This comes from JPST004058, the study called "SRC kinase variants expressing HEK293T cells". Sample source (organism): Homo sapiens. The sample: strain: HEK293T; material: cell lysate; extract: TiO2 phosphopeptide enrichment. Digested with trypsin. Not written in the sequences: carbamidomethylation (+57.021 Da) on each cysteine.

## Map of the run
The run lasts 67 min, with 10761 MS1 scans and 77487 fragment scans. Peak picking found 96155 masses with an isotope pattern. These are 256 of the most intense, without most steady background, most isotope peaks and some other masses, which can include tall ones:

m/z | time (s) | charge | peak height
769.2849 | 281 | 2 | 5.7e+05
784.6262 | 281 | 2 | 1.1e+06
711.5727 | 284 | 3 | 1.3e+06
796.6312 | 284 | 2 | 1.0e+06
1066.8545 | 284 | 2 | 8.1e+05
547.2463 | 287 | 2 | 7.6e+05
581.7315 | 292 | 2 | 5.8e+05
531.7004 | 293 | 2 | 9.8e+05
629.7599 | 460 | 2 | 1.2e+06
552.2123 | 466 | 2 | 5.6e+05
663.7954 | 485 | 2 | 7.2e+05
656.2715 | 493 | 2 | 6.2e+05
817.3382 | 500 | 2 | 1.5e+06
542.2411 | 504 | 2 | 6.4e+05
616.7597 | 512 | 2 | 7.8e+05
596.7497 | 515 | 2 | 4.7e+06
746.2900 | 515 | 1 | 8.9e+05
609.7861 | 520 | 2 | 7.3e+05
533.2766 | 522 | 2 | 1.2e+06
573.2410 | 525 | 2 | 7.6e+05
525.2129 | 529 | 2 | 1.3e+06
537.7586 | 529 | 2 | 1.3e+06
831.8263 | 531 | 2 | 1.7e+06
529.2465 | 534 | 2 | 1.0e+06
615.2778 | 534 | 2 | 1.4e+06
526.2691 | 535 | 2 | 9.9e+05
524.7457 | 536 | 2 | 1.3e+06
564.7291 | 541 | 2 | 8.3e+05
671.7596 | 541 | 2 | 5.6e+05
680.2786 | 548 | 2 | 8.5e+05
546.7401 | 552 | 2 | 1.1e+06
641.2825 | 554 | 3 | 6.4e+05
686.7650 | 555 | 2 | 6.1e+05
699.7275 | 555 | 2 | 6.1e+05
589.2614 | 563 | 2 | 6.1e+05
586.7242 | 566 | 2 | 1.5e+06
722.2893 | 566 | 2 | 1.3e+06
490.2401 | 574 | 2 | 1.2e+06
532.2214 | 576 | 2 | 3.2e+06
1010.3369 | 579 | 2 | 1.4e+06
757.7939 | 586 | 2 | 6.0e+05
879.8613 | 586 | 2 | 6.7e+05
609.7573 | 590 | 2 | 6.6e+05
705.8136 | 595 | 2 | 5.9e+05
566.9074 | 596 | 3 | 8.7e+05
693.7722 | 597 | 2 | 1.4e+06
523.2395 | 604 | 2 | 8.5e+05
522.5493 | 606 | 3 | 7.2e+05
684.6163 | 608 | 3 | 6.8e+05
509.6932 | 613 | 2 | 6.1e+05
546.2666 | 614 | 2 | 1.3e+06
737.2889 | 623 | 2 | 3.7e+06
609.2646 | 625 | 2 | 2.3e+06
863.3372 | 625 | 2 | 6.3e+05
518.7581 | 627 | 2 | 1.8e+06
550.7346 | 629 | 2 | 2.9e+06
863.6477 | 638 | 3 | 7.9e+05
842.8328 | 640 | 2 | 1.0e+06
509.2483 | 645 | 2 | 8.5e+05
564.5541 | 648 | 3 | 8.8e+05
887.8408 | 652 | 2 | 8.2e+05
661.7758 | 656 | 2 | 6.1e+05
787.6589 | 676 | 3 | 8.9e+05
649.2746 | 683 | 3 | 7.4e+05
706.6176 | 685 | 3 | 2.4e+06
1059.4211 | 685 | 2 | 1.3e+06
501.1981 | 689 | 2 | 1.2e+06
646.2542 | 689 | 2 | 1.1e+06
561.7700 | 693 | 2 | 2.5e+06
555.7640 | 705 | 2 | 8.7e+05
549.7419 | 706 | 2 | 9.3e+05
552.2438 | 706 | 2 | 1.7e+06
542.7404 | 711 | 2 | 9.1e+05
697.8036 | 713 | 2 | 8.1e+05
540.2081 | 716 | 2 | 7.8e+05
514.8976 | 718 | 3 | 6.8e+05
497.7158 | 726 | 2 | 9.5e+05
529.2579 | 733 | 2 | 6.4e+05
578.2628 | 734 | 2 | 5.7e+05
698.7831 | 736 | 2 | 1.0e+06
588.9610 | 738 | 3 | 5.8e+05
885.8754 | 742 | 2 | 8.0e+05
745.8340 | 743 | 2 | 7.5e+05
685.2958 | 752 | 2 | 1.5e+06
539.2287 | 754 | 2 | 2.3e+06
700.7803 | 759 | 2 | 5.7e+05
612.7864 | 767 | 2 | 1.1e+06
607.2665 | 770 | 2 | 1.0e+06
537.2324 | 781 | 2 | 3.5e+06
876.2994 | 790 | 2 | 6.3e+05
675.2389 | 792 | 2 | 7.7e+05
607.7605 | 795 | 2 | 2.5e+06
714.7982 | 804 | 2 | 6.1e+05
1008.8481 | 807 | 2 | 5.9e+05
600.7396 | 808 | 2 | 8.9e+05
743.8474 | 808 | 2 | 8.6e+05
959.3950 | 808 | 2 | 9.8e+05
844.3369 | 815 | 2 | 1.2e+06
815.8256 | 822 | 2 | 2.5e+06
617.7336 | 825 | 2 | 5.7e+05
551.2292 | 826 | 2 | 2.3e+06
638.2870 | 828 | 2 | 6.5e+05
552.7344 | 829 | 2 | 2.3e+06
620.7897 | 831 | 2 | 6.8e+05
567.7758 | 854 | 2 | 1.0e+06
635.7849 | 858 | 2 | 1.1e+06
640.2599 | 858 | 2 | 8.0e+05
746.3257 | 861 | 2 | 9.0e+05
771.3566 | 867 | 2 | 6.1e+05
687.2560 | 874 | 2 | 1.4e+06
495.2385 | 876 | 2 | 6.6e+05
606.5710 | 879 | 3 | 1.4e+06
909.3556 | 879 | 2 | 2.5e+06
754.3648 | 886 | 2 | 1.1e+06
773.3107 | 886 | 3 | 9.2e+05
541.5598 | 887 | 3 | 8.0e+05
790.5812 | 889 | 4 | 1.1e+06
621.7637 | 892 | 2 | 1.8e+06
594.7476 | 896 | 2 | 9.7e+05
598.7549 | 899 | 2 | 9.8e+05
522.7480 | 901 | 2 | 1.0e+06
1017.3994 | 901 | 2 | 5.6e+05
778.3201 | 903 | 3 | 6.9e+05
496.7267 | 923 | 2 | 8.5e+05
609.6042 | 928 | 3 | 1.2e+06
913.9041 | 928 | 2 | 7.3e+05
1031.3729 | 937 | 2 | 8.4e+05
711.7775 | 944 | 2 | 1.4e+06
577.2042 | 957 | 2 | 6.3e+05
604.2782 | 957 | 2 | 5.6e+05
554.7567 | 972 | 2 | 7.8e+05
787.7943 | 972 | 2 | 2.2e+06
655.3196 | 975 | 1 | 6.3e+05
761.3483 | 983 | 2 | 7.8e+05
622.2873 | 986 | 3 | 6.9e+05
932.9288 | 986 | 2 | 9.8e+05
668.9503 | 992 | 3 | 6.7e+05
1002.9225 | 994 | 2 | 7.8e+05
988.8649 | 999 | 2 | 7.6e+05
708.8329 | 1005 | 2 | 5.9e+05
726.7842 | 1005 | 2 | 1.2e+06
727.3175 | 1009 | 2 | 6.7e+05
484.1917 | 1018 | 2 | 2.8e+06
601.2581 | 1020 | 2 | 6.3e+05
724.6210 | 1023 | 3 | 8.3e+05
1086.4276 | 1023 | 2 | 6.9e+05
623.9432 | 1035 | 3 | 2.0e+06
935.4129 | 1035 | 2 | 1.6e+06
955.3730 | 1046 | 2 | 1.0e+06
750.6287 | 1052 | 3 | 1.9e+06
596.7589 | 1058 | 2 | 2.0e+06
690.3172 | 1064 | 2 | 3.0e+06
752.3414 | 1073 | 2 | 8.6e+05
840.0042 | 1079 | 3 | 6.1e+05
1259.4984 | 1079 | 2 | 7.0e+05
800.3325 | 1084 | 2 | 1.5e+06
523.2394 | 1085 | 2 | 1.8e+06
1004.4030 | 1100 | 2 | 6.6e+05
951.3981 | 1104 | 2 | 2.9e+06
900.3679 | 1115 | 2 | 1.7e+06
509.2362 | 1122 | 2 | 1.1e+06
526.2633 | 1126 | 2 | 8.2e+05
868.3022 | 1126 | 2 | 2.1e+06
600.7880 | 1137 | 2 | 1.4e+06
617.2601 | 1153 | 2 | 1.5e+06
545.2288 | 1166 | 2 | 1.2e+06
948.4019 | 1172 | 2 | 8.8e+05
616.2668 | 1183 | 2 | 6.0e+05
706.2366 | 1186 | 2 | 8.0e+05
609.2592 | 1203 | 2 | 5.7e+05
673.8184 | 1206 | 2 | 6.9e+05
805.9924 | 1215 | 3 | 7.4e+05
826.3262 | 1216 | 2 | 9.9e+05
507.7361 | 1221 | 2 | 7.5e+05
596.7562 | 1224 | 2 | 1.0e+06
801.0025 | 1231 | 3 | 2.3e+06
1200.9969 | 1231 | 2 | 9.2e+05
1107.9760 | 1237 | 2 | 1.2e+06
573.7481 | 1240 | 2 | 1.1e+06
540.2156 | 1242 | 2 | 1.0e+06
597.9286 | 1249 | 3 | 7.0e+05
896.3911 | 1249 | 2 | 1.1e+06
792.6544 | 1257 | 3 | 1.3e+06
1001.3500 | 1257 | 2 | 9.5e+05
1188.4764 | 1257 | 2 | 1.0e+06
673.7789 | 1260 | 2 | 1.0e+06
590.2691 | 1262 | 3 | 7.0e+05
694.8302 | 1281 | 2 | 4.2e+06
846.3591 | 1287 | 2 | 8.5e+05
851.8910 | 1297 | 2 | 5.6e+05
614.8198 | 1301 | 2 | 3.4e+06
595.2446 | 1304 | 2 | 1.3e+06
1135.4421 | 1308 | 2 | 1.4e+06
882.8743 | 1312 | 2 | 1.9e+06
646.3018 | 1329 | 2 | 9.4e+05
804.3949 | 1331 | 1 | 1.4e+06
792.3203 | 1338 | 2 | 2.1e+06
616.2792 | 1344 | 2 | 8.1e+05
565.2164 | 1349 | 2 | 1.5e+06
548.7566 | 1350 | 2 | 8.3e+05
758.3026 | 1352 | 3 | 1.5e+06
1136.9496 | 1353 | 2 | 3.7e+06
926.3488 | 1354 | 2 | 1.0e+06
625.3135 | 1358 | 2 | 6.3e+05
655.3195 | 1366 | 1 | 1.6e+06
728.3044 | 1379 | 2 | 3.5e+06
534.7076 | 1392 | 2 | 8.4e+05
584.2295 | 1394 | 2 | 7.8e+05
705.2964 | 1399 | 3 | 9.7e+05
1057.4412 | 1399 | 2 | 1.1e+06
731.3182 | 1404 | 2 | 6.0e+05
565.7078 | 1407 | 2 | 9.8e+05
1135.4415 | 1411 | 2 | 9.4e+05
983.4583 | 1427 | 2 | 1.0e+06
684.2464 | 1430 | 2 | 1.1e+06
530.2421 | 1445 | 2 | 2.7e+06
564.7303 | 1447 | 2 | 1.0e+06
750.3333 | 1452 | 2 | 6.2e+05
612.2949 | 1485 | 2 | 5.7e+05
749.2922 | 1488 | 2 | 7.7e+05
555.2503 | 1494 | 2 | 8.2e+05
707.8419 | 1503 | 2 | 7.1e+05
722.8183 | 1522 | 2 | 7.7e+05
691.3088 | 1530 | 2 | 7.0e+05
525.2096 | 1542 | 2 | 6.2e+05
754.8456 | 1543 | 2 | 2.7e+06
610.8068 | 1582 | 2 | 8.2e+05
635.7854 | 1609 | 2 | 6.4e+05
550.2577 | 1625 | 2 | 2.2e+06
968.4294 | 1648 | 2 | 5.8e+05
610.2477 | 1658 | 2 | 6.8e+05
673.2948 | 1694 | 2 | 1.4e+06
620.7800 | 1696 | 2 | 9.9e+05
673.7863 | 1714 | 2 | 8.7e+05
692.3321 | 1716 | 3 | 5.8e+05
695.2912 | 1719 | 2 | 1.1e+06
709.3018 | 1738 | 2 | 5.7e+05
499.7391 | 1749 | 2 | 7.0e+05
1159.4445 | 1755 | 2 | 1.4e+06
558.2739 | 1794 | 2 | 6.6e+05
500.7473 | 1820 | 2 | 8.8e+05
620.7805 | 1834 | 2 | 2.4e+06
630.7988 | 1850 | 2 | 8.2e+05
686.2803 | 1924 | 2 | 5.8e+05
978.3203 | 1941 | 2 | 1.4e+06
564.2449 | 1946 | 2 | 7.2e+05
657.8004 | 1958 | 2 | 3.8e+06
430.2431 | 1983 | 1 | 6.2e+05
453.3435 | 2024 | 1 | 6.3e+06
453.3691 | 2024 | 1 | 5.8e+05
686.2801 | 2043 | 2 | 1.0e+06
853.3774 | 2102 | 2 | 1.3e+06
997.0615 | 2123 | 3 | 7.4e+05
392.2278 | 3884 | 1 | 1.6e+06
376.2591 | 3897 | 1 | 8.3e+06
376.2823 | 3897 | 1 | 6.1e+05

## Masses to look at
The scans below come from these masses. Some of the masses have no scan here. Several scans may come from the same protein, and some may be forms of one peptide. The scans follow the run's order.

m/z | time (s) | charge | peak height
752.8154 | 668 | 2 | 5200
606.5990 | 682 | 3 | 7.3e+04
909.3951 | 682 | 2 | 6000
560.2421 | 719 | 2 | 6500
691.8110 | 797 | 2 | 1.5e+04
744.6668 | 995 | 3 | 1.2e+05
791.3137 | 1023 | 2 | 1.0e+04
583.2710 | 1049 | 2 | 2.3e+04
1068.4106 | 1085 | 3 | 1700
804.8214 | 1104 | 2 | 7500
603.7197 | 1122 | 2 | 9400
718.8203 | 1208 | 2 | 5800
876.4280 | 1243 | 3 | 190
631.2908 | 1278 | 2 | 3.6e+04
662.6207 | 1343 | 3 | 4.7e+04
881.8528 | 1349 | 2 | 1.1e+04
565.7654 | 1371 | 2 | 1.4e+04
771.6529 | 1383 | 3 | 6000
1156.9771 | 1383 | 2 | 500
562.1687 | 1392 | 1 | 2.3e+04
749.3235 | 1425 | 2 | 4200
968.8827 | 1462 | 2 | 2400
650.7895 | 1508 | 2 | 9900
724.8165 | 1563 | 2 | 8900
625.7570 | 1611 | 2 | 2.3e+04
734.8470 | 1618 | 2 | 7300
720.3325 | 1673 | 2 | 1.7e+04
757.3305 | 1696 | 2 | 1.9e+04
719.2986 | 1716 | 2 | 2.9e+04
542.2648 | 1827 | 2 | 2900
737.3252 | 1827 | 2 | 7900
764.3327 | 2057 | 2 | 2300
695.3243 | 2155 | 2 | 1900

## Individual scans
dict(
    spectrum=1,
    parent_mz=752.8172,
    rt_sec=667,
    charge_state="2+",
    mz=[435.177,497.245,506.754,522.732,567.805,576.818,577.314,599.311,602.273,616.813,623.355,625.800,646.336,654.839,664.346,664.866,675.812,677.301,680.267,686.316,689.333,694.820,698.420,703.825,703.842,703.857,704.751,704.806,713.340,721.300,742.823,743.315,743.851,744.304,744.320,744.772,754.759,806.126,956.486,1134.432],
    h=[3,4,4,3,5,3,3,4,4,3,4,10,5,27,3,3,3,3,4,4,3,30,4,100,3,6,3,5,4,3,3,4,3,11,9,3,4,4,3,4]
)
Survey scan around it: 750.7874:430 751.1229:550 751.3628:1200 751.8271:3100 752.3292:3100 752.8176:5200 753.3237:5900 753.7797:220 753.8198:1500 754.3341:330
Fragment matches: y11^2 625.800 | b6 721.300 | y9-H3PO4 956.486 | y11-H3PO4^2 576.818 | precursor-H3PO4^2 703.825 | precursor-NH3^2 744.304
Peptide: SS[+79.9663]PVNRPSS[+79.9663]ATNK
Reliability: very low
Also possible: SS[+79.9663]PVNRPS[+79.9663]SATNK, very low; SS[+79.9663]PVNRPSSAT[+79.9663]NK, very low; S[+79.9663]SPVNRPSS[+79.9663]ATNK, very low
Localization is not certain.

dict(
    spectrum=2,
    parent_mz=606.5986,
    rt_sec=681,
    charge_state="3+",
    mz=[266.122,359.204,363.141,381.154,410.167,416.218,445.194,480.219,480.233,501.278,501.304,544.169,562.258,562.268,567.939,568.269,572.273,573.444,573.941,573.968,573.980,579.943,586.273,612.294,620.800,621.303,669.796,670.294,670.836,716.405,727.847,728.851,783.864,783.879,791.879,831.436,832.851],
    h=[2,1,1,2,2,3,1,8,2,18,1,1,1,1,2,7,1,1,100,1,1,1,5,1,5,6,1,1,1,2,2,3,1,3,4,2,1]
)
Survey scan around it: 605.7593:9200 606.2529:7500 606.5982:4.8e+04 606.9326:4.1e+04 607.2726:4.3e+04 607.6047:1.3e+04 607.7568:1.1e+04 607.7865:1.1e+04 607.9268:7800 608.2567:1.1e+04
Fragment matches: y4 501.278 | y6 +SK 716.405 | y7 +D 831.436 | y7^2 416.218 | y11^2 669.796 | b2 +HQ 266.122 | b3 +D 381.154 | b4 +V 480.219 | y10-H3PO4^2 572.273 | y11-H3PO4^2 620.800 | y13-H3PO4^2 727.847 | y14-H3PO4^2 791.879 | b3-H2O 363.141 | b8-H3PO4^2 445.194 | precursor-H3PO4^3 573.941 | y11-H3PO4^2+i 621.303 | y11^2+i 670.294
Peptide: HQDVPS[+79.9663]QDDSKPTQR
Reliability: very high

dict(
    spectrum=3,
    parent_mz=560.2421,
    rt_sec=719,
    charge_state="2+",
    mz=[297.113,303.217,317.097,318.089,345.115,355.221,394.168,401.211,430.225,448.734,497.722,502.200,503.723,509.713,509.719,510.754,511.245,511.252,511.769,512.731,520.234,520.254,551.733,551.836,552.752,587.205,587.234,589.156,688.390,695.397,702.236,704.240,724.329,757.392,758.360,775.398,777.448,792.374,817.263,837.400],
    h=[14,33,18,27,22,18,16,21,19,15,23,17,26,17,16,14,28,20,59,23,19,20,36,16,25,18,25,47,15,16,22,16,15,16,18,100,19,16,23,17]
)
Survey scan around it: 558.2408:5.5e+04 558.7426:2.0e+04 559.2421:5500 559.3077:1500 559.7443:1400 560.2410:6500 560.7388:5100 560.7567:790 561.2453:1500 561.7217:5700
Fragment matches: y2 +KR 303.217 | y6 775.398 | y7^2 +Y[+79.9663] 509.713 | b4 589.156 | b5 +I 702.236 | b6 +D 817.263 | y3-NH3 401.211 | y6-H2O 757.392 | y6-NH3 758.360 | precursor-H3PO4^2 511.252 | precursor-NH3^2 551.733
Peptide: TY[+79.9663]EDIDKR
Reliability: high

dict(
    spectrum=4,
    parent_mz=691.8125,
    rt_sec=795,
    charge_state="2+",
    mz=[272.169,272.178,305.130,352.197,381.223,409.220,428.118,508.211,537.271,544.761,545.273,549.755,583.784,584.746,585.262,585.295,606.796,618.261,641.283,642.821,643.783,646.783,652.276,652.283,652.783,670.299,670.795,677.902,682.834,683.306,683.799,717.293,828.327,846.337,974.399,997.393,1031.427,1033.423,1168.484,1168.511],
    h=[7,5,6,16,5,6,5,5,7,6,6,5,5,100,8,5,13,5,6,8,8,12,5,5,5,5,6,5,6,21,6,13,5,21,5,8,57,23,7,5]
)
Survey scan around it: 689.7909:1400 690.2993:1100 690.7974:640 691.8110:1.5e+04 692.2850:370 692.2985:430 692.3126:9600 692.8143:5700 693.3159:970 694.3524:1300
Fragment matches: y2 +PR 272.169 | y5 +TY[+79.9663]T 717.293 | y6 +E 846.337 | y7 +Q 974.399 | y8 +G 1031.427 | y9 +H 1168.484 | y9^2 584.746 | y10^2 +L 641.283 | b3 +TLH 352.197 | b4 +G 409.220 | b5 +Q 537.271 | y6-H2O 828.327 | a4 381.223 | precursor-H3PO4^2 642.821 | precursor-NH3^2 683.306
Peptide: TLHGQETY[+79.9663]TPR
Reliability: very high

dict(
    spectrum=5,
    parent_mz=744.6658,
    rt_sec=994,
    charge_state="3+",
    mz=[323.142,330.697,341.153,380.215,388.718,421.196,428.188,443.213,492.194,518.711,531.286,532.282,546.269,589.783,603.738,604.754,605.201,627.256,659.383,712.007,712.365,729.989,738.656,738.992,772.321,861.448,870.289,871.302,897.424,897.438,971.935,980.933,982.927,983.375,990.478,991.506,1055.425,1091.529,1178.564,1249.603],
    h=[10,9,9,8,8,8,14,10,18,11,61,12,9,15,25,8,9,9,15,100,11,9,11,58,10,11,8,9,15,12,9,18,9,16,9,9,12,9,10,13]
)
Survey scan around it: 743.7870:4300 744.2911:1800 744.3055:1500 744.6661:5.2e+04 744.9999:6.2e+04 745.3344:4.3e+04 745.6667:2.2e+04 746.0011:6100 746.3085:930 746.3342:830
Fragment matches: y5 531.286 | y6 +K 659.383 | y8 +SD 861.448 | y9 +E 990.478 | y10 +T 1091.529 | y10^2 546.269 | y11 +S 1178.564 | y11^2 589.783 | y12 +A 1249.603 | y17^2 897.424 | y18^2 +S[+79.9663] 980.933 | b7 870.289 | b8 +L 983.375 | b8^2 492.194 | y18-H2O^2 971.935 | b3-H3PO4 341.153 | b4-H3PO4 428.188 | b7-H3PO4 772.321 | b8-H3PO4^2 443.213 | b9-H2O^2 518.711 | precursor-H3PO4^3 712.007 | precursor-H2O^3 738.656 | precursor-NH3^3 738.992
Peptide: RDS[+79.9663]SESQLASTESDKPTTGR
Reliability: moderate
Also possible: RDSS[+79.9663]ESQLASTESDKPTTGR, very low; RDSSES[+79.9663]QLASTESDKPTTGR, very low
Localization is not certain.

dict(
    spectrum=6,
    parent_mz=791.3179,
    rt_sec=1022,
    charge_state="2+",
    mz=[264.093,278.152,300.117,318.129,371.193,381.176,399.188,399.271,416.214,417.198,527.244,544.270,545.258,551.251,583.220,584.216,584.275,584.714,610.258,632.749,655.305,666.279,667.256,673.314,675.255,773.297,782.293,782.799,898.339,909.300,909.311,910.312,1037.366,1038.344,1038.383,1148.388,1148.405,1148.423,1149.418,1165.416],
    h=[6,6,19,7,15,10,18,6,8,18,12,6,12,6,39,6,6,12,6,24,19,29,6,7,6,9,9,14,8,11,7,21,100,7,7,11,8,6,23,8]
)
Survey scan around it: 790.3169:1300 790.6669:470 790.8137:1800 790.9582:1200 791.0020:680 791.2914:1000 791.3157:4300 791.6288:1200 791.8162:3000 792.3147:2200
Fragment matches: y2 +MK 278.152 | y6 666.279 | y7 +Y[+79.9663] 909.311 | y9 +GA 1037.366 | y10 +Q 1165.416 | y10^2 583.220 | y11^2 +V 632.749 | b3 +EST 318.129 | b4 +V 417.198 | b5 +Q 545.258 | b7 +GA 673.314 | y10-NH3 1148.405 | b3-H2O 300.117 | b4-H2O 399.188 | b5-H2O 527.244 | b6-H2O 584.275 | b7-H2O 655.305 | b8-H2O 898.339 | precursor-H2O^2 782.293 | precursor-NH3^2 782.799 | int(STVQ) 416.214
Peptide: ESTVQGAY[+79.9663]GSEDMK
Reliability: high

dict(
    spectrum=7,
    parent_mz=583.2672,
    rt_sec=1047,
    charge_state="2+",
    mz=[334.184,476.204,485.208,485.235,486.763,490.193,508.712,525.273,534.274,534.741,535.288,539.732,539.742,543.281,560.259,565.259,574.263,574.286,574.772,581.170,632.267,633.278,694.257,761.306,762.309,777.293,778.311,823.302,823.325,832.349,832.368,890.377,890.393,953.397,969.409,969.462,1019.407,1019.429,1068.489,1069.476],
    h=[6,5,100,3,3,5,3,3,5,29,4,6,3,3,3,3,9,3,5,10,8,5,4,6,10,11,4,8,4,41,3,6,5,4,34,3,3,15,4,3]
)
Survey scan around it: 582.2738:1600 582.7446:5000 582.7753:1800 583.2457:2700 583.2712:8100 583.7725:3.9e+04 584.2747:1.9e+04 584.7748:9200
Fragment matches: y4 632.267 | y5 +E 761.306 | y6 +A 832.349 | y7 +H 969.409 | y7^2 485.208 | y8 +V 1068.489 | y8^2 534.741 | b3 +PVH 334.184 | b5 +AE 534.274 | b6 +Y[+79.9663] 777.293 | b7 +L 890.377 | b8 +E 1019.429 | y7-H2O^2 476.204 | precursor-H2O^2 574.263
Peptide: PVHAEY[+79.9663]LEK
Reliability: very high

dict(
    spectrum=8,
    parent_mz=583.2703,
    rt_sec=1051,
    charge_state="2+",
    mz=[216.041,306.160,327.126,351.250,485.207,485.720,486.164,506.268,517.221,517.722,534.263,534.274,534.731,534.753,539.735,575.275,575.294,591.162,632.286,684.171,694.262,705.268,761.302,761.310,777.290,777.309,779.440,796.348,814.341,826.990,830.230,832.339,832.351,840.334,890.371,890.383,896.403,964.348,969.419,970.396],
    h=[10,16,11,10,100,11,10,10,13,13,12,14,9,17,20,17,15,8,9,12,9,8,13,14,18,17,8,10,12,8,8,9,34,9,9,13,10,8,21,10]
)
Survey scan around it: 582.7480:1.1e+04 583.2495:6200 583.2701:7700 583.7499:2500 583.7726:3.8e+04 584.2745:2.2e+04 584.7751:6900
The same precursor as scan 7 and at about the same time. The peaks in common include that scan's b5, b6, b7, y5, y6, y7 and y7^2.
Fragment matches: y5 761.310 | y6 +A 832.351 | y7 +H 969.419 | y7^2 485.207 | b5 534.263 | b6 +Y[+79.9663] 777.290 | b7 +L 890.383 | y6-H2O 814.341 | a5 506.268 | precursor-H3PO4^2 534.274 | int(EY[+79.9663]L) 486.164 | imm. Y(ph) 216.041
Peptide: PVHAEY[+79.9663]LEK
Reliability: very high

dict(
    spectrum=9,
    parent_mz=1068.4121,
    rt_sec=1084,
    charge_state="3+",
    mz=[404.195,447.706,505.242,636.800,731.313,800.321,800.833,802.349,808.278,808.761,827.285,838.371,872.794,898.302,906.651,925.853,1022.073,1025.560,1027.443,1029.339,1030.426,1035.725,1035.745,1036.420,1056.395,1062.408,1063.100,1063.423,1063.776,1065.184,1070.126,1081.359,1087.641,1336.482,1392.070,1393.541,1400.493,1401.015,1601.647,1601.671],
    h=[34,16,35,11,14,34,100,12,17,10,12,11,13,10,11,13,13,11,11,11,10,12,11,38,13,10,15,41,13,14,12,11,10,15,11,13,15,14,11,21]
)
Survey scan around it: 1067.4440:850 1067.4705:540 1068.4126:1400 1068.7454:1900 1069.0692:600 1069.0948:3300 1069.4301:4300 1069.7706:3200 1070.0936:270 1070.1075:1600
Fragment matches: y3 +PCK 404.195 | y4 +T 505.242 | y14^2 808.278 | b11 1027.443 | b18^2 838.371 | b28^2 1400.493 | precursor-H3PO4^3 1035.745 | precursor-H2O^3 1062.408
Peptide: HSSNSSSGPVSSSSATQSS[+79.9663]SSDVDS[+79.9663]DATPCK
Reliability: very low
Also possible: HSSNSSSGPVSSSSATQS[+79.9663]SSSDVDS[+79.9663]DATPCK, very low; HSSNSSSGPVSSSSATQSSSS[+79.9663]DVDS[+79.9663]DATPCK, very low; HSSNSSSGPVSSSSATQSSS[+79.9663]SDVDS[+79.9663]DATPCK, very low
Localization is not certain.

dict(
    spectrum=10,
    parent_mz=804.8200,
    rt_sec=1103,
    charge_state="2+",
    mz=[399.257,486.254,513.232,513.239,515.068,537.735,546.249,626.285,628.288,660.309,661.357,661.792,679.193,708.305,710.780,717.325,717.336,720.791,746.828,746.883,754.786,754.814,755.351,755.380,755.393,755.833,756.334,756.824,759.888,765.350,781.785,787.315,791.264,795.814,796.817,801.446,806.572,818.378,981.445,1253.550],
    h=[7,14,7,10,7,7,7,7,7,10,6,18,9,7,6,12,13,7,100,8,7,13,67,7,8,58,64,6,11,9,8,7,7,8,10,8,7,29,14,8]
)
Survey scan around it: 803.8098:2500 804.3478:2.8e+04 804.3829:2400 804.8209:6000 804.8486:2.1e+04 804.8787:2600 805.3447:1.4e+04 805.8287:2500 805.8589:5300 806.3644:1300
Fragment matches: y4 513.239 | y5 +F 660.309 | y6 +G 717.336 | y7 +T 818.378 | y8 +Y 981.445 | y11 +SGQ 1253.550 | y12^2 +S[+79.9663] 710.780 | b7 791.264 | y9-H2O^2 546.249 | y12-H3PO4^2 661.792 | precursor-H3PO4^2 755.833 | precursor-H2O^2 795.814 | precursor-H3PO4^2+i 756.334
Peptide: STS[+79.9663]SGQYTGFNDHK
Reliability: high
Also possible: STSS[+79.9663]GQYTGFNDHK, very low
Localization is not certain.

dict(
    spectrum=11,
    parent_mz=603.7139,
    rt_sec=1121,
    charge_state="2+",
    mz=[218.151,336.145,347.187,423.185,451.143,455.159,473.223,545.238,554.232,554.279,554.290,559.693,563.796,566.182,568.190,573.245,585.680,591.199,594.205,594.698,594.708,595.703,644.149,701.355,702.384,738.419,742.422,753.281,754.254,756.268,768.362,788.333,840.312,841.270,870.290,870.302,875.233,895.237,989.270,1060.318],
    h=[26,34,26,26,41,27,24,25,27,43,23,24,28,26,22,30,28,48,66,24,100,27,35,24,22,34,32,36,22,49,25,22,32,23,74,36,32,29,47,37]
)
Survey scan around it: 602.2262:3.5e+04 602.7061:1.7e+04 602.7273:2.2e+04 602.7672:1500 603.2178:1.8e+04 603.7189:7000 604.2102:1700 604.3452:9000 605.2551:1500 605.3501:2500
Fragment matches: -
Peptide: unassigned

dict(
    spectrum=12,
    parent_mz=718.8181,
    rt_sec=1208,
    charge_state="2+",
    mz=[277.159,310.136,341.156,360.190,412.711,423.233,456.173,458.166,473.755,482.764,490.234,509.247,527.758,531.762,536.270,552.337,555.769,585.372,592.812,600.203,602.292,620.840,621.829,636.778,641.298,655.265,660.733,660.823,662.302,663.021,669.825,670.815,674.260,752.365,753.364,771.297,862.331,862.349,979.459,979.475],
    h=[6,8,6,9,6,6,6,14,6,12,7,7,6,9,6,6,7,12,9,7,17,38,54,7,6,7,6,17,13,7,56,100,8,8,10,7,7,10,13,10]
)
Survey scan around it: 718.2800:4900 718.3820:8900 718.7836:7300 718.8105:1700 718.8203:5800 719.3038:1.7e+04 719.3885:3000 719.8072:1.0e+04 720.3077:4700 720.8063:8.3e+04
Fragment matches: y6 753.364 | y8 +PE 979.459 | y8^2 490.234 | b3 +YIT[+79.9663] 458.166 | b6 +PES 771.297 | b3-H3PO4 360.190 | precursor-H3PO4^2 669.825
Peptide: YIT[+79.9663]PESS[+79.9663]PVRK
Reliability: low
Also possible: Y[+79.9663]ITPESS[+79.9663]PVRK, very low; YIT[+79.9663]PES[+79.9663]SPVRK, very low
Localization is not certain.

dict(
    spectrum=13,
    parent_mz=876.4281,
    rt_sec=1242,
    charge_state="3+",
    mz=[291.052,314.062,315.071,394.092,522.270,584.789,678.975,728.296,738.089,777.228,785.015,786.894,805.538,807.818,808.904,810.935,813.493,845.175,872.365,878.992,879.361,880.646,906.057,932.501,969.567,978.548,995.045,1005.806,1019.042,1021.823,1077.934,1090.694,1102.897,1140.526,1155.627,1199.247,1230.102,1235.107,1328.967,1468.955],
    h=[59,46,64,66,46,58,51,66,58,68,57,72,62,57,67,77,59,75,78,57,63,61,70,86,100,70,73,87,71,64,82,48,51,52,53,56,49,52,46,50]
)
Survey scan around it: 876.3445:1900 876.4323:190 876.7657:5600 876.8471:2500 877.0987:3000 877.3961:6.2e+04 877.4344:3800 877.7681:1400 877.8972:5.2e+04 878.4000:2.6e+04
Fragment matches: -
Peptide: no peptide assigned

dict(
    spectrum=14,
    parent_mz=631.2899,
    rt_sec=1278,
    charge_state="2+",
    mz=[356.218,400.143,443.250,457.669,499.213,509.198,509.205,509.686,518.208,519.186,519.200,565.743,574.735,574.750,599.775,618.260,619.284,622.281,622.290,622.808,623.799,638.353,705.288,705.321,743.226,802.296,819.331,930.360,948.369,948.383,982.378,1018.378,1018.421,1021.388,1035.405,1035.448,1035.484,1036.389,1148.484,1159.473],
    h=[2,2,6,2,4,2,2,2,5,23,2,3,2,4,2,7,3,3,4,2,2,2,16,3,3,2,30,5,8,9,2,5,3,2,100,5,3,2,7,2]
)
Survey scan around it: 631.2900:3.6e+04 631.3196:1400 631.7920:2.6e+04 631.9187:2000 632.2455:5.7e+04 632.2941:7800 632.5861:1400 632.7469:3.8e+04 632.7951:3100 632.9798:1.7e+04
Fragment matches: y3 +Y[+79.9663]EK 519.186 | y4 +V 618.260 | y5 +S 705.288 | y6 +N 819.331 | y7 +E 948.369 | y8 +S 1035.405 | y8^2 518.208 | y9 +I 1148.484 | y9^2 574.750 | b4 443.250 | y6-NH3 802.296 | y7-H2O 930.360 | y8-NH3 1018.378 | y8-H2O^2 509.198 | y8-NH3^2 509.686 | y9-H2O^2 565.743 | precursor-H2O^2 622.281
Peptide: LISENSVY[+79.9663]EK
Reliability: very high

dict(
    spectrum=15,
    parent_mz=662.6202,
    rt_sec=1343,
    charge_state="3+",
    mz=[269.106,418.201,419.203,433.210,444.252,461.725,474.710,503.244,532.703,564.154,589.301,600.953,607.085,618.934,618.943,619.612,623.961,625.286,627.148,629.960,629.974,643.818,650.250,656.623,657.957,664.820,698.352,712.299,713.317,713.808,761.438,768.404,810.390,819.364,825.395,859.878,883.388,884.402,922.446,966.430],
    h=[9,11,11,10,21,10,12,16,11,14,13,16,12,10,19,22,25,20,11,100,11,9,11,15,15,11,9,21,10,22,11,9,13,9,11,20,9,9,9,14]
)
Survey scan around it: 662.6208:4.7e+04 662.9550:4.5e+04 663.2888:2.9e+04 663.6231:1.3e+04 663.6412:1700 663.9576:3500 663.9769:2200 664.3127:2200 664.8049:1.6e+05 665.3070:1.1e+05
Fragment matches: y4 444.252 | y6 +ST[+79.9663] 712.299 | y7 +L 825.395 | y8 +P 922.446 | y8^2 461.725 | y15^3 618.934 | b2 +MH 269.106 | b7 883.388 | b8^2 +T[+79.9663] 532.703 | y9-H3PO4^2 503.244 | y11-H3PO4^2 625.286 | y14-H3PO4^2 810.390 | b8-H3PO4 966.430 | precursor-H3PO4^3 629.960 | precursor-H2O^3 656.623
Peptide: MHIEKDET[+79.9663]PLST[+79.9663]PTAR
Reliability: low
Also possible: MHIEKDET[+79.9663]PLS[+79.9663]TPTAR, very low
Localization is not certain.

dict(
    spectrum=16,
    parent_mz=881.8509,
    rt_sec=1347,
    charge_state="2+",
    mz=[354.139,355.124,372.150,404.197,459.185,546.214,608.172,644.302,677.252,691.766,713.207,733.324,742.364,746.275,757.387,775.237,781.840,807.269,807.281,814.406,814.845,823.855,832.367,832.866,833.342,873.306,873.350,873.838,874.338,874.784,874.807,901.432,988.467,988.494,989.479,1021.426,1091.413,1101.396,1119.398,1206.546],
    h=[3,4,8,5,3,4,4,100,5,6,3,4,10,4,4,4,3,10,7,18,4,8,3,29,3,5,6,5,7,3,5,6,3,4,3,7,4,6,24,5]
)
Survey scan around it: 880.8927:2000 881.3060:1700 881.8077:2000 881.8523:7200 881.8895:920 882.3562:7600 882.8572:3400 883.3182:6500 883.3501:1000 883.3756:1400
Fragment matches: y5 644.302 | y6 +L 757.387 | y7 +G 814.406 | y8 +S 901.432 | y9 +S 988.467 | y11 +SM 1206.546 | b7 775.237 | b11 1119.398 | b4-H2O 372.150 | b5-H3PO4 459.185 | b6-H3PO4 546.214 | b7-H3PO4 677.252 | b11-H3PO4 1021.426 | b11-H2O 1101.396 | a11 1091.413 | precursor-H3PO4^2 832.866 | precursor-NH3^2 873.350
Peptide: SNSTS[+79.9663]SMSSGLPEQDR
Reliability: very low
Also possible: SNS[+79.9663]TSSMSSGLPEQDR, very low; S[+79.9663]NSTSSMSSGLPEQDR, very low; SNST[+79.9663]SSMSSGLPEQDR, very low
Localization is not certain.

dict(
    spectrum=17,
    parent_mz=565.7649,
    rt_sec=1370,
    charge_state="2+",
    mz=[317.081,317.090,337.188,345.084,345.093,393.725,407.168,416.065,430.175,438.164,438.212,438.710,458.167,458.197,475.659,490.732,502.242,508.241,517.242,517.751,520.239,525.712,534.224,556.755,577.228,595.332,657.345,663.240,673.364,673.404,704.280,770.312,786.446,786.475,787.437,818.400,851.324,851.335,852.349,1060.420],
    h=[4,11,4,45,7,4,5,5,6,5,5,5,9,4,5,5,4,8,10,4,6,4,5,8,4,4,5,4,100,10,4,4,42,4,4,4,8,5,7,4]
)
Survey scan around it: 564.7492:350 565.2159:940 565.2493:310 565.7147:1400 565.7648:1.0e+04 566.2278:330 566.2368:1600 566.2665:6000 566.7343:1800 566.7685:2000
Fragment matches: y6 673.364 | y6^2 337.188 | y7 +L 786.446 | y7^2 393.725 | b2 +TY[+79.9663] 345.084 | b3 +L 458.167 | b6 +PSQ 770.312 | b7-NH3 852.349 | a2 317.090 | a3 430.175 | precursor-H2O^2 556.755
Peptide: TY[+79.9663]LPSQVSR
Reliability: high

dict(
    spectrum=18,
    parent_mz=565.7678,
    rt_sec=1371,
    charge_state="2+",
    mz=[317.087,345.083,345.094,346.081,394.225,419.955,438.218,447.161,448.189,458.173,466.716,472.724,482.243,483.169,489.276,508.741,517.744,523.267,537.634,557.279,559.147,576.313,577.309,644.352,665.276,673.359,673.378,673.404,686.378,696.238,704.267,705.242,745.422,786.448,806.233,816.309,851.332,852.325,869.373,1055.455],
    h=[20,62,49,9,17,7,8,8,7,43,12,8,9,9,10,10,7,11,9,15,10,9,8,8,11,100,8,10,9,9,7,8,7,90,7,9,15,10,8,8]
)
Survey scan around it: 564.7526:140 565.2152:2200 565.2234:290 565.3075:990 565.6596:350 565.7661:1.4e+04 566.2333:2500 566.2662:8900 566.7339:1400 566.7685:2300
Same precursor as scan 17 and at about the same time. Recurring here: that scan's b2, b3, y6 and y7.
Fragment matches: y4 489.276 | y5 +S 576.313 | y6 +P 673.359 | y7 +L 786.448 | b2 +TY[+79.9663] 345.083 | b3 +L 458.173 | b7 869.373 | a2 317.087
Peptide: TY[+79.9663]LPSQVSR
Reliability: very high

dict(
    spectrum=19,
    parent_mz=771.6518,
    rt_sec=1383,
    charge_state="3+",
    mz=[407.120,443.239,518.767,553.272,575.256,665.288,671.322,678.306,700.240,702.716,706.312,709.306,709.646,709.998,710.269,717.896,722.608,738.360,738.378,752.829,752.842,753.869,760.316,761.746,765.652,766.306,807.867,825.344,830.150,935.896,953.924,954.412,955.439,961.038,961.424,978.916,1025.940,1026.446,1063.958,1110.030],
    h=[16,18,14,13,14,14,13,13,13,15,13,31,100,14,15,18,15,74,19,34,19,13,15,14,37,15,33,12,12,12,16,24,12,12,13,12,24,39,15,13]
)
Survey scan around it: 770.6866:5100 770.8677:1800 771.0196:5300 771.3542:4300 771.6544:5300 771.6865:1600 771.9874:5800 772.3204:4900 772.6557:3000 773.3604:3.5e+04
Fragment matches: y4 443.239 | y9^2 518.767 | y12^2 +Y[+79.9663]PQ 752.842 | y15^2 +CEI 953.924 | y16^3 +S 665.288 | y17^2 +G 1025.940 | b4 407.120 | precursor-H2O^3 765.652 | y17^2+i 1026.446
Peptide: DM[+15.9949]GSCEIY[+79.9663]PQTIQHNPNGR
Reliability: high

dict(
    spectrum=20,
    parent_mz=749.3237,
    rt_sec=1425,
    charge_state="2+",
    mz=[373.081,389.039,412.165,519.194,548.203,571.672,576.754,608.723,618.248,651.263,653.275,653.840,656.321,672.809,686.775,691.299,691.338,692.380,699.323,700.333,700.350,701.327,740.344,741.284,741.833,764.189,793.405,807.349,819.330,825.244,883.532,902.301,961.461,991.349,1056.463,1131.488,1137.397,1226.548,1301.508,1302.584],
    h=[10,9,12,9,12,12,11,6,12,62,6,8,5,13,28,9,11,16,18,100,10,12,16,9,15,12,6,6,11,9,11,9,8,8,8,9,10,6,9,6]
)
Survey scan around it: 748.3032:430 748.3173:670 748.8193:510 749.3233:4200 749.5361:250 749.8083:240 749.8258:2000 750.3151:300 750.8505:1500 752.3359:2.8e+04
Relative to scan 14, the neutral mass is about 236.07 Da heavier. Shared peaks include that scan's y3, y4 and y6.
Fragment matches: y3 +Y[+79.9663]EK 519.194 | y4 +V 618.248 | y6 +NS 819.330 | b8-H2O 961.461 | precursor-H3PO4^2 700.333
Peptide: RLIS[+79.9663]ENSVY[+79.9663]EK
Reliability: moderate

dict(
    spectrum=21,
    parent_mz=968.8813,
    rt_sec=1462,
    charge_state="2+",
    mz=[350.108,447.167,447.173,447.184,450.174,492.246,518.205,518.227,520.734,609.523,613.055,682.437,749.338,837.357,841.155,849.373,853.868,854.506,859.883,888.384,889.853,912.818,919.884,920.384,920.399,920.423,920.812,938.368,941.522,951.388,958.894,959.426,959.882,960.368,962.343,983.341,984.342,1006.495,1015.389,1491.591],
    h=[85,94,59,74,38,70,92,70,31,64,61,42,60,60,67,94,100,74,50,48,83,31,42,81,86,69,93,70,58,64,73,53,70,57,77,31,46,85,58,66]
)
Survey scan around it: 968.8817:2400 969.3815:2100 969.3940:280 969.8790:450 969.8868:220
Fragment matches: y3 +CGN 350.108 | y4 +P 447.167 | y5 +A 518.205 | b10 1015.389 | b17-H3PO4^2 853.868 | precursor-H3PO4^2 919.884 | precursor-H2O^2 959.882 | precursor-NH3^2 960.368 | precursor-H3PO4^2+i 920.384
Peptide: S[+79.9663]PEASHTGPAFQEAPCGN
Reliability: moderate
Also possible: SPEASHT[+79.9663]GPAFQEAPCGN, very low
Localization is not certain.

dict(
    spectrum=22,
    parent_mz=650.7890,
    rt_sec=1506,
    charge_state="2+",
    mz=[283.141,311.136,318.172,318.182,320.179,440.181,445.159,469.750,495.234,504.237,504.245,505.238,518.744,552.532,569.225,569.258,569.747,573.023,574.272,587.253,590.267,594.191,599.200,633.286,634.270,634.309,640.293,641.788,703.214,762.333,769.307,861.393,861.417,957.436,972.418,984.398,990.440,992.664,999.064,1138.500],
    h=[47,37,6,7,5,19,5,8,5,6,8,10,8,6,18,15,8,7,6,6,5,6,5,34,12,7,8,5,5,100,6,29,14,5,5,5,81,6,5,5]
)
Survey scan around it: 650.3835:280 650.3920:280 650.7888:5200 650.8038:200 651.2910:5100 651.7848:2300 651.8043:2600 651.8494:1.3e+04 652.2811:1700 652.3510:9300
Fragment matches: y3 +GNK 318.182 | y5 +AD 504.245 | y6 +E 633.286 | y7 +E 762.333 | y8 +V 861.393 | y9 +E 990.440 | y10^2 +F 569.258 | b2 +YF 311.136 | b3 +E 440.181 | y9-H2O 972.418 | a2 283.141 | precursor-H2O^2 641.788 | int(EEAD) 445.159
Peptide: YFEVEEADGNK
Reliability: very high

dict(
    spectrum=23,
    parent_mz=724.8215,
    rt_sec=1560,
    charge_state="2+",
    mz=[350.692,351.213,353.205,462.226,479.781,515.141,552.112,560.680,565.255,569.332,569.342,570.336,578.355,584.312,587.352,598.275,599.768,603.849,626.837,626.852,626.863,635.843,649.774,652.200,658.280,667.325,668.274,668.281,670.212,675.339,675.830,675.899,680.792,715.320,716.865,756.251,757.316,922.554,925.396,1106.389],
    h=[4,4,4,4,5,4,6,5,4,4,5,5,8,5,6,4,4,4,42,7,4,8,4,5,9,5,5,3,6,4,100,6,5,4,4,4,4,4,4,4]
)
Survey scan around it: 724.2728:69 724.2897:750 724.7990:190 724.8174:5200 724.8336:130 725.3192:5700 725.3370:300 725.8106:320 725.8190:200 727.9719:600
Fragment matches: y6^2 350.692 | b5 652.200 | precursor-H3PO4^2 675.830
Peptide: [-17.0265]-QAY[+79.9663]EPPPPPAYR
Reliability: low

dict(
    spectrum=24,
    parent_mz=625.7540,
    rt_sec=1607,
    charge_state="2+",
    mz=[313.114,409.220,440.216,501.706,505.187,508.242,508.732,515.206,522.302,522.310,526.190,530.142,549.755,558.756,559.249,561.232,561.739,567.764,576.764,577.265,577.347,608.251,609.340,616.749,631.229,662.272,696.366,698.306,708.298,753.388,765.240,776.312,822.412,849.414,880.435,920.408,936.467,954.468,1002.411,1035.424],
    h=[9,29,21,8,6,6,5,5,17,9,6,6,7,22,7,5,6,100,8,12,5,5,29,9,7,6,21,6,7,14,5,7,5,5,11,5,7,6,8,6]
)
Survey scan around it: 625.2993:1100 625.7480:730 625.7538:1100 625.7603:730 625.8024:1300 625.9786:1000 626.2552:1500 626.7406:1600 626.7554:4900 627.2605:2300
Fragment matches: y3 +FSR 409.220 | y4 +L 522.302 | y5 +S 609.340 | y6 +S 696.366 | y7 +G 753.388 | y11^2 561.232 | y8-H3PO4 822.412 | y9-H3PO4^2 440.216 | b4-H2O 313.114 | b8-H3PO4 631.229 | precursor-H3PO4^2 576.764 | precursor-H2O^2 616.749
Peptide: ESGGS[+79.9663]GSSLFSR
Reliability: moderate
Also possible: ES[+79.9663]GGSGSSLFSR, very low
Localization is not certain.

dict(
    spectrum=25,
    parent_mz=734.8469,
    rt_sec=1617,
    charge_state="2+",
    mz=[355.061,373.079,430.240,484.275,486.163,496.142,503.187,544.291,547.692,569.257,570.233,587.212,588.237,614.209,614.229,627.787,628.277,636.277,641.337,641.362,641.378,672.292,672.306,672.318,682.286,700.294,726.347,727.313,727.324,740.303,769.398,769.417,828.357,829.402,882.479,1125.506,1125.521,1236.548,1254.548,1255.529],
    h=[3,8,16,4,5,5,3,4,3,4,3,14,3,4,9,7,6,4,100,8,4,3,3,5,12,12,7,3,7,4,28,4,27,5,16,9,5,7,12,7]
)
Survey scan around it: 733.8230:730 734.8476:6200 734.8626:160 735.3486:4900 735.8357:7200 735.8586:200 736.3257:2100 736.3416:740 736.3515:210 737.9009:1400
Fragment matches: y4 430.240 | y5 +N 544.291 | y6 +P 641.337 | y7 +Q 769.398 | y8 +L 882.479 | y9 +Y[+79.9663] 1125.506 | y10 +E 1254.548 | y10^2 627.787 | b4 587.212 | b5 +L 700.294 | b6 +Q 828.357 | y10-H2O 1236.548 | b5-H2O 682.286 | int(EY[+79.9663]) 373.079 | int(IEY[+79.9663]) 486.163
Peptide: TIEY[+79.9663]LQPNPASR
Reliability: very high

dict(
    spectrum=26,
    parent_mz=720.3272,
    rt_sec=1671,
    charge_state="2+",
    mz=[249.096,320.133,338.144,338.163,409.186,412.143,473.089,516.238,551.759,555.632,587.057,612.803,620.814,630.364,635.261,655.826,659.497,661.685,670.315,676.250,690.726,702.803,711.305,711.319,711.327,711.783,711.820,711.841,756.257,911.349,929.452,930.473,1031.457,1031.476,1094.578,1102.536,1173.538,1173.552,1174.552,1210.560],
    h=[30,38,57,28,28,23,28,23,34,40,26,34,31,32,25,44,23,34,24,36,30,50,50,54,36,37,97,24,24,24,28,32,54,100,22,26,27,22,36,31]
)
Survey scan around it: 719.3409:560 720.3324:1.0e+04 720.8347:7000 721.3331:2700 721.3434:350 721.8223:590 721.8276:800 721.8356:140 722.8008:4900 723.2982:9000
Fragment matches: y7 1031.476 | y7^2 516.238 | y8^2 +A 551.759 | y9 +A 1173.552 | b3 +EHA 338.144 | b4 +A 409.186 | b2-H2O 249.096 | b3-H2O 320.133 | precursor-H2O^2 711.319 | precursor-NH3^2 711.820
Peptide: EHAAPY[+79.9663]FQQLR
Reliability: high

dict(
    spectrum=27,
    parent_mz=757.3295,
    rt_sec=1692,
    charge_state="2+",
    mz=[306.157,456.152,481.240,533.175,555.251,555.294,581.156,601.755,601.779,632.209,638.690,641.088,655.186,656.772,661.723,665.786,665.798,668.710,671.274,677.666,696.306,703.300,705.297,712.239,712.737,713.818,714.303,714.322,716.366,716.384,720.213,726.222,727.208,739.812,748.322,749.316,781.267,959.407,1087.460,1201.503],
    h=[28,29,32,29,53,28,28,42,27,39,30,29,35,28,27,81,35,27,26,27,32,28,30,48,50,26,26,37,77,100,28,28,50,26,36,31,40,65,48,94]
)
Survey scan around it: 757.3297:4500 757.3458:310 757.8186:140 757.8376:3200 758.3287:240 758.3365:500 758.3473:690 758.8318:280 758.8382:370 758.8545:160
Fragment matches: y2 +MR 306.157 | y6 716.384 | y7 +Y[+79.9663] 959.407 | y8 +Q 1087.460 | y9 +N 1201.503 | y11^2 +PQ 713.818 | b5 555.251 | y10-NH3^2 656.772 | y11-NH3^2 705.297 | b6-NH3 781.267 | precursor-H2O^2 748.322 | y11^2+i 714.322
Peptide: SPQNQY[+79.9663]PAELMR
Reliability: very high

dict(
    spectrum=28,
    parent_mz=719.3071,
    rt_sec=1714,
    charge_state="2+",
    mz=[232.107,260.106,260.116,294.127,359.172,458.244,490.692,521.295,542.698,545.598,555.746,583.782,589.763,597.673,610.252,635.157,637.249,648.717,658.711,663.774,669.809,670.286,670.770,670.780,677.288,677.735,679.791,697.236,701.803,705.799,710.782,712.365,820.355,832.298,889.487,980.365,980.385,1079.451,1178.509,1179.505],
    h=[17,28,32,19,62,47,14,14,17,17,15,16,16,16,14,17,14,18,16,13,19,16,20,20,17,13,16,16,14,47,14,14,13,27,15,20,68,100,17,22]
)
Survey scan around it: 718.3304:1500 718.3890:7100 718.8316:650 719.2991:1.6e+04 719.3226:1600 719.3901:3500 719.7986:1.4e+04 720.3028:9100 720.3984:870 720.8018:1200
Fragment matches: y6 820.355 | y7 +C 980.385 | y7^2 490.692 | y8 +V 1079.451 | y9 +V 1178.509 | y9^2 589.763 | b2 +VC 260.106 | b3 +V 359.172 | b4 +V 458.244 | a2 232.107 | y9+i 1179.505
Peptide: VCVVCY[+79.9663]ETISK
Reliability: high

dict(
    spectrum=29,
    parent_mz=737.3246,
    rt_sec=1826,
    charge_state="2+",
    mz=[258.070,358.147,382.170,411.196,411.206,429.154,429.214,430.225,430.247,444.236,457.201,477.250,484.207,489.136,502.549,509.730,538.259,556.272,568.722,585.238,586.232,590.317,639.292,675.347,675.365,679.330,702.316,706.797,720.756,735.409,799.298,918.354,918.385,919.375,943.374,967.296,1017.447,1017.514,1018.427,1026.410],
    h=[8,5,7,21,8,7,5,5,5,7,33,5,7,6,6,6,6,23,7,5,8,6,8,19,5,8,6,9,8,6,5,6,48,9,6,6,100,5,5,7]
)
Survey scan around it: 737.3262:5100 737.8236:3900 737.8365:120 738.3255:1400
Fragment matches: y3 +PWK 430.247 | y6 +SGT 675.347 | y7 +Y[+79.9663] 918.385 | y8 +V 1017.447 | b6 457.201 | b7 +V 556.272 | b8 +Y[+79.9663] 799.298 | b10 +SG 943.374 | b7-H2O 538.259 | b11-H2O 1026.410 | int(Y[+79.9663]SGT) 489.136
Peptide: ADGGGVVY[+79.9663]SGTPWK
Reliability: high

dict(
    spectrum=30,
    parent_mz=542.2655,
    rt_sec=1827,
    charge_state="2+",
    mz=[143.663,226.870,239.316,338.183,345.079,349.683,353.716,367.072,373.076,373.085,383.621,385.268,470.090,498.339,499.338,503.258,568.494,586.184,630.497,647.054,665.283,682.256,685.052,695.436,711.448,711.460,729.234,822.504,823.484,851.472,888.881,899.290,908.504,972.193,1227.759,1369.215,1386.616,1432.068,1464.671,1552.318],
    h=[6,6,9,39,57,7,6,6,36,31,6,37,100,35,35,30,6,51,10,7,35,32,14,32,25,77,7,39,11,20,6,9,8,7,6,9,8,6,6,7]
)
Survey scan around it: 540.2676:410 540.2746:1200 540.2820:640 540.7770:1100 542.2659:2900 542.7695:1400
Fragment matches: y4 498.339 | y6 +NV 711.448 | b2 +Y[+79.9663]E 373.076 | b4 +NV 586.184 | b3-NH3 470.090 | b5-NH3 682.256 | a2 345.079
Peptide: Y[+79.9663]ENVIIPR
Reliability: moderate

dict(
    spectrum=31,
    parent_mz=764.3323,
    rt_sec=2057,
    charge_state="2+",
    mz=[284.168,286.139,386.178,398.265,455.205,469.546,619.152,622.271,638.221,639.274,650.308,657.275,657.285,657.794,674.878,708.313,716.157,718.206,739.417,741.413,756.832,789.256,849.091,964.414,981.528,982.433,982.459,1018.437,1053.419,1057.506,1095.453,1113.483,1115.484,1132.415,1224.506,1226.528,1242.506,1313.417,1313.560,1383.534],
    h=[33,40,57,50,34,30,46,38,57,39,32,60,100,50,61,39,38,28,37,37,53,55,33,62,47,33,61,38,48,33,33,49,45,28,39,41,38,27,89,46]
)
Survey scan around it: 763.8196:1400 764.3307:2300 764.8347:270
Fragment matches: y2 +HK 284.168 | y6 739.417 | y7 +Y[+79.9663] 982.433 | y8 +M 1113.483 | y9 +E 1242.506 | y10 +A 1313.560 | y10^2 657.285 | b3 +DVA 286.139 | b6 +EMY[+79.9663] 789.256 | y7-H2O 964.414 | y8-H2O 1095.453 | y9-H2O 1224.506
Peptide: DVAEMY[+79.9663]DNILHK
Reliability: very high

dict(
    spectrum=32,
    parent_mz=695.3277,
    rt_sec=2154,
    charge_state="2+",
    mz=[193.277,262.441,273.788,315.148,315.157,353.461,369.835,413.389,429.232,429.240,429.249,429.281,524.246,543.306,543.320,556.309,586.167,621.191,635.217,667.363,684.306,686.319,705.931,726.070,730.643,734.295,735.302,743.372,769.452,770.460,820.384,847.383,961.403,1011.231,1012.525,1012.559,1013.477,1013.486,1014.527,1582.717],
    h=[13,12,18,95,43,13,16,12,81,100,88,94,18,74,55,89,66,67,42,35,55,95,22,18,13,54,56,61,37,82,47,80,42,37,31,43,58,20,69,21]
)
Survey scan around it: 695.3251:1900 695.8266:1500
Fragment matches: y4 429.249 | y7 +LIN 769.452 | b4 621.191 | b7 +LIN 961.403 | precursor-H2O^2 686.319
Peptide: YDVY[+79.9663]LINPQGK
Reliability: low

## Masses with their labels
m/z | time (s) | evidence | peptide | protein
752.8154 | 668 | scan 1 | SS[+79.9663]PVNRPSS[+79.9663]ATNK (only a guess) | EP400, if the peptide is right
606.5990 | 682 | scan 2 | HQDVPS[+79.9663]QDDSKPTQR | AASDHPPT
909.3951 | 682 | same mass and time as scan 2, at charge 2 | HQDVPS[+79.9663]QDDSKPTQR | AASDHPPT
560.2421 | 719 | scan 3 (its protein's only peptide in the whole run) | TY[+79.9663]EDIDKR | MRPS22 (rests on one peptide)
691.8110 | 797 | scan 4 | TLHGQETY[+79.9663]TPR | MSTO1
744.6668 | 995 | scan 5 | RDS[+79.9663]SESQLASTESDKPTTGR (site uncertain) | ARK2N
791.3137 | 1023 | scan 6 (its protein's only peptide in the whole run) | ESTVQGAY[+79.9663]GSEDMK | GTF2E1 (rests on one peptide)
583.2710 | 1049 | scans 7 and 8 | PVHAEY[+79.9663]LEK | NUDT10 (or a close relative)
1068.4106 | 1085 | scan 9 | HSSNSSSGPVSSSSATQSS[+79.9663]SSDVDS[+79.9663]DATPCK (only a guess) | TENT4B (or a close relative), if the peptide is right
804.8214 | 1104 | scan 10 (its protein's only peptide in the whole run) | STS[+79.9663]SGQYTGFNDHK (site uncertain) | SRGAP1 (rests on one peptide)
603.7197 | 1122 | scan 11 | unassigned | -
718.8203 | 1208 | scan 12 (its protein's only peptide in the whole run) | YIT[+79.9663]PESS[+79.9663]PVRK (site uncertain) | TBC1D16 (rests on one peptide)
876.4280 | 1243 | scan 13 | unassigned | -
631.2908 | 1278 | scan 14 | LISENSVY[+79.9663]EK | CHAF1A
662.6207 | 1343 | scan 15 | MHIEKDET[+79.9663]PLST[+79.9663]PTAR (site uncertain) | DACH1
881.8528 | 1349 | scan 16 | SNSTS[+79.9663]SMSSGLPEQDR (site uncertain) | ABL2
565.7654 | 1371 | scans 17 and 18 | TY[+79.9663]LPSQVSR | COPB2
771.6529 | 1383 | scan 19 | DM[+15.9949]GSCEIY[+79.9663]PQTIQHNPNGR | COPB2
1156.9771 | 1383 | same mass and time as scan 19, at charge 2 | DM[+15.9949]GSCEIY[+79.9663]PQTIQHNPNGR | COPB2
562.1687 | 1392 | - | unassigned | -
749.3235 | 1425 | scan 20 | RLIS[+79.9663]ENSVY[+79.9663]EK (uncertain) | CHAF1A, if the peptide is right
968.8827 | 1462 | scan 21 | S[+79.9663]PEASHTGPAFQEAPCGN (uncertain) | ICE1, if the peptide is right
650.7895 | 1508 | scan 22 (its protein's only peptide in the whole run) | YFEVEEADGNK | CPOX (rests on one peptide)
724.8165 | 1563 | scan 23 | [-17.0265]-QAY[+79.9663]EPPPPPAYR (uncertain) | TRIP6, if the peptide is right
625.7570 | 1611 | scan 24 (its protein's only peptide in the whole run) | ESGGS[+79.9663]GSSLFSR (site uncertain) | SLC16A10 (rests on one peptide)
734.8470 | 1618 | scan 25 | TIEY[+79.9663]LQPNPASR | SH3GL1 (or a close relative)
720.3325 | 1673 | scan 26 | EHAAPY[+79.9663]FQQLR | EP400
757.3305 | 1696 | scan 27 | SPQNQY[+79.9663]PAELMR | MCM7
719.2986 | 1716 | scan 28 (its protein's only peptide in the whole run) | VCVVCY[+79.9663]ETISK | ZFYVE16 (rests on one peptide)
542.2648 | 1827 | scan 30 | Y[+79.9663]ENVIIPR (uncertain) | EP400, if the peptide is right
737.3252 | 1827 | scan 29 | ADGGGVVY[+79.9663]SGTPWK | TENT4B (or a close relative)
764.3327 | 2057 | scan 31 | DVAEMY[+79.9663]DNILHK | SGK3
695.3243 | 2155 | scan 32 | YDVY[+79.9663]LINPQGK (uncertain) | MECP2, if the peptide is right

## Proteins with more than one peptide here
- Scans 17, 18 and 19: 2 peptides of Coatomer subunit beta' (COPB2, P35606). These scans cover residues 347-365 and 760-768 of its 906 residues.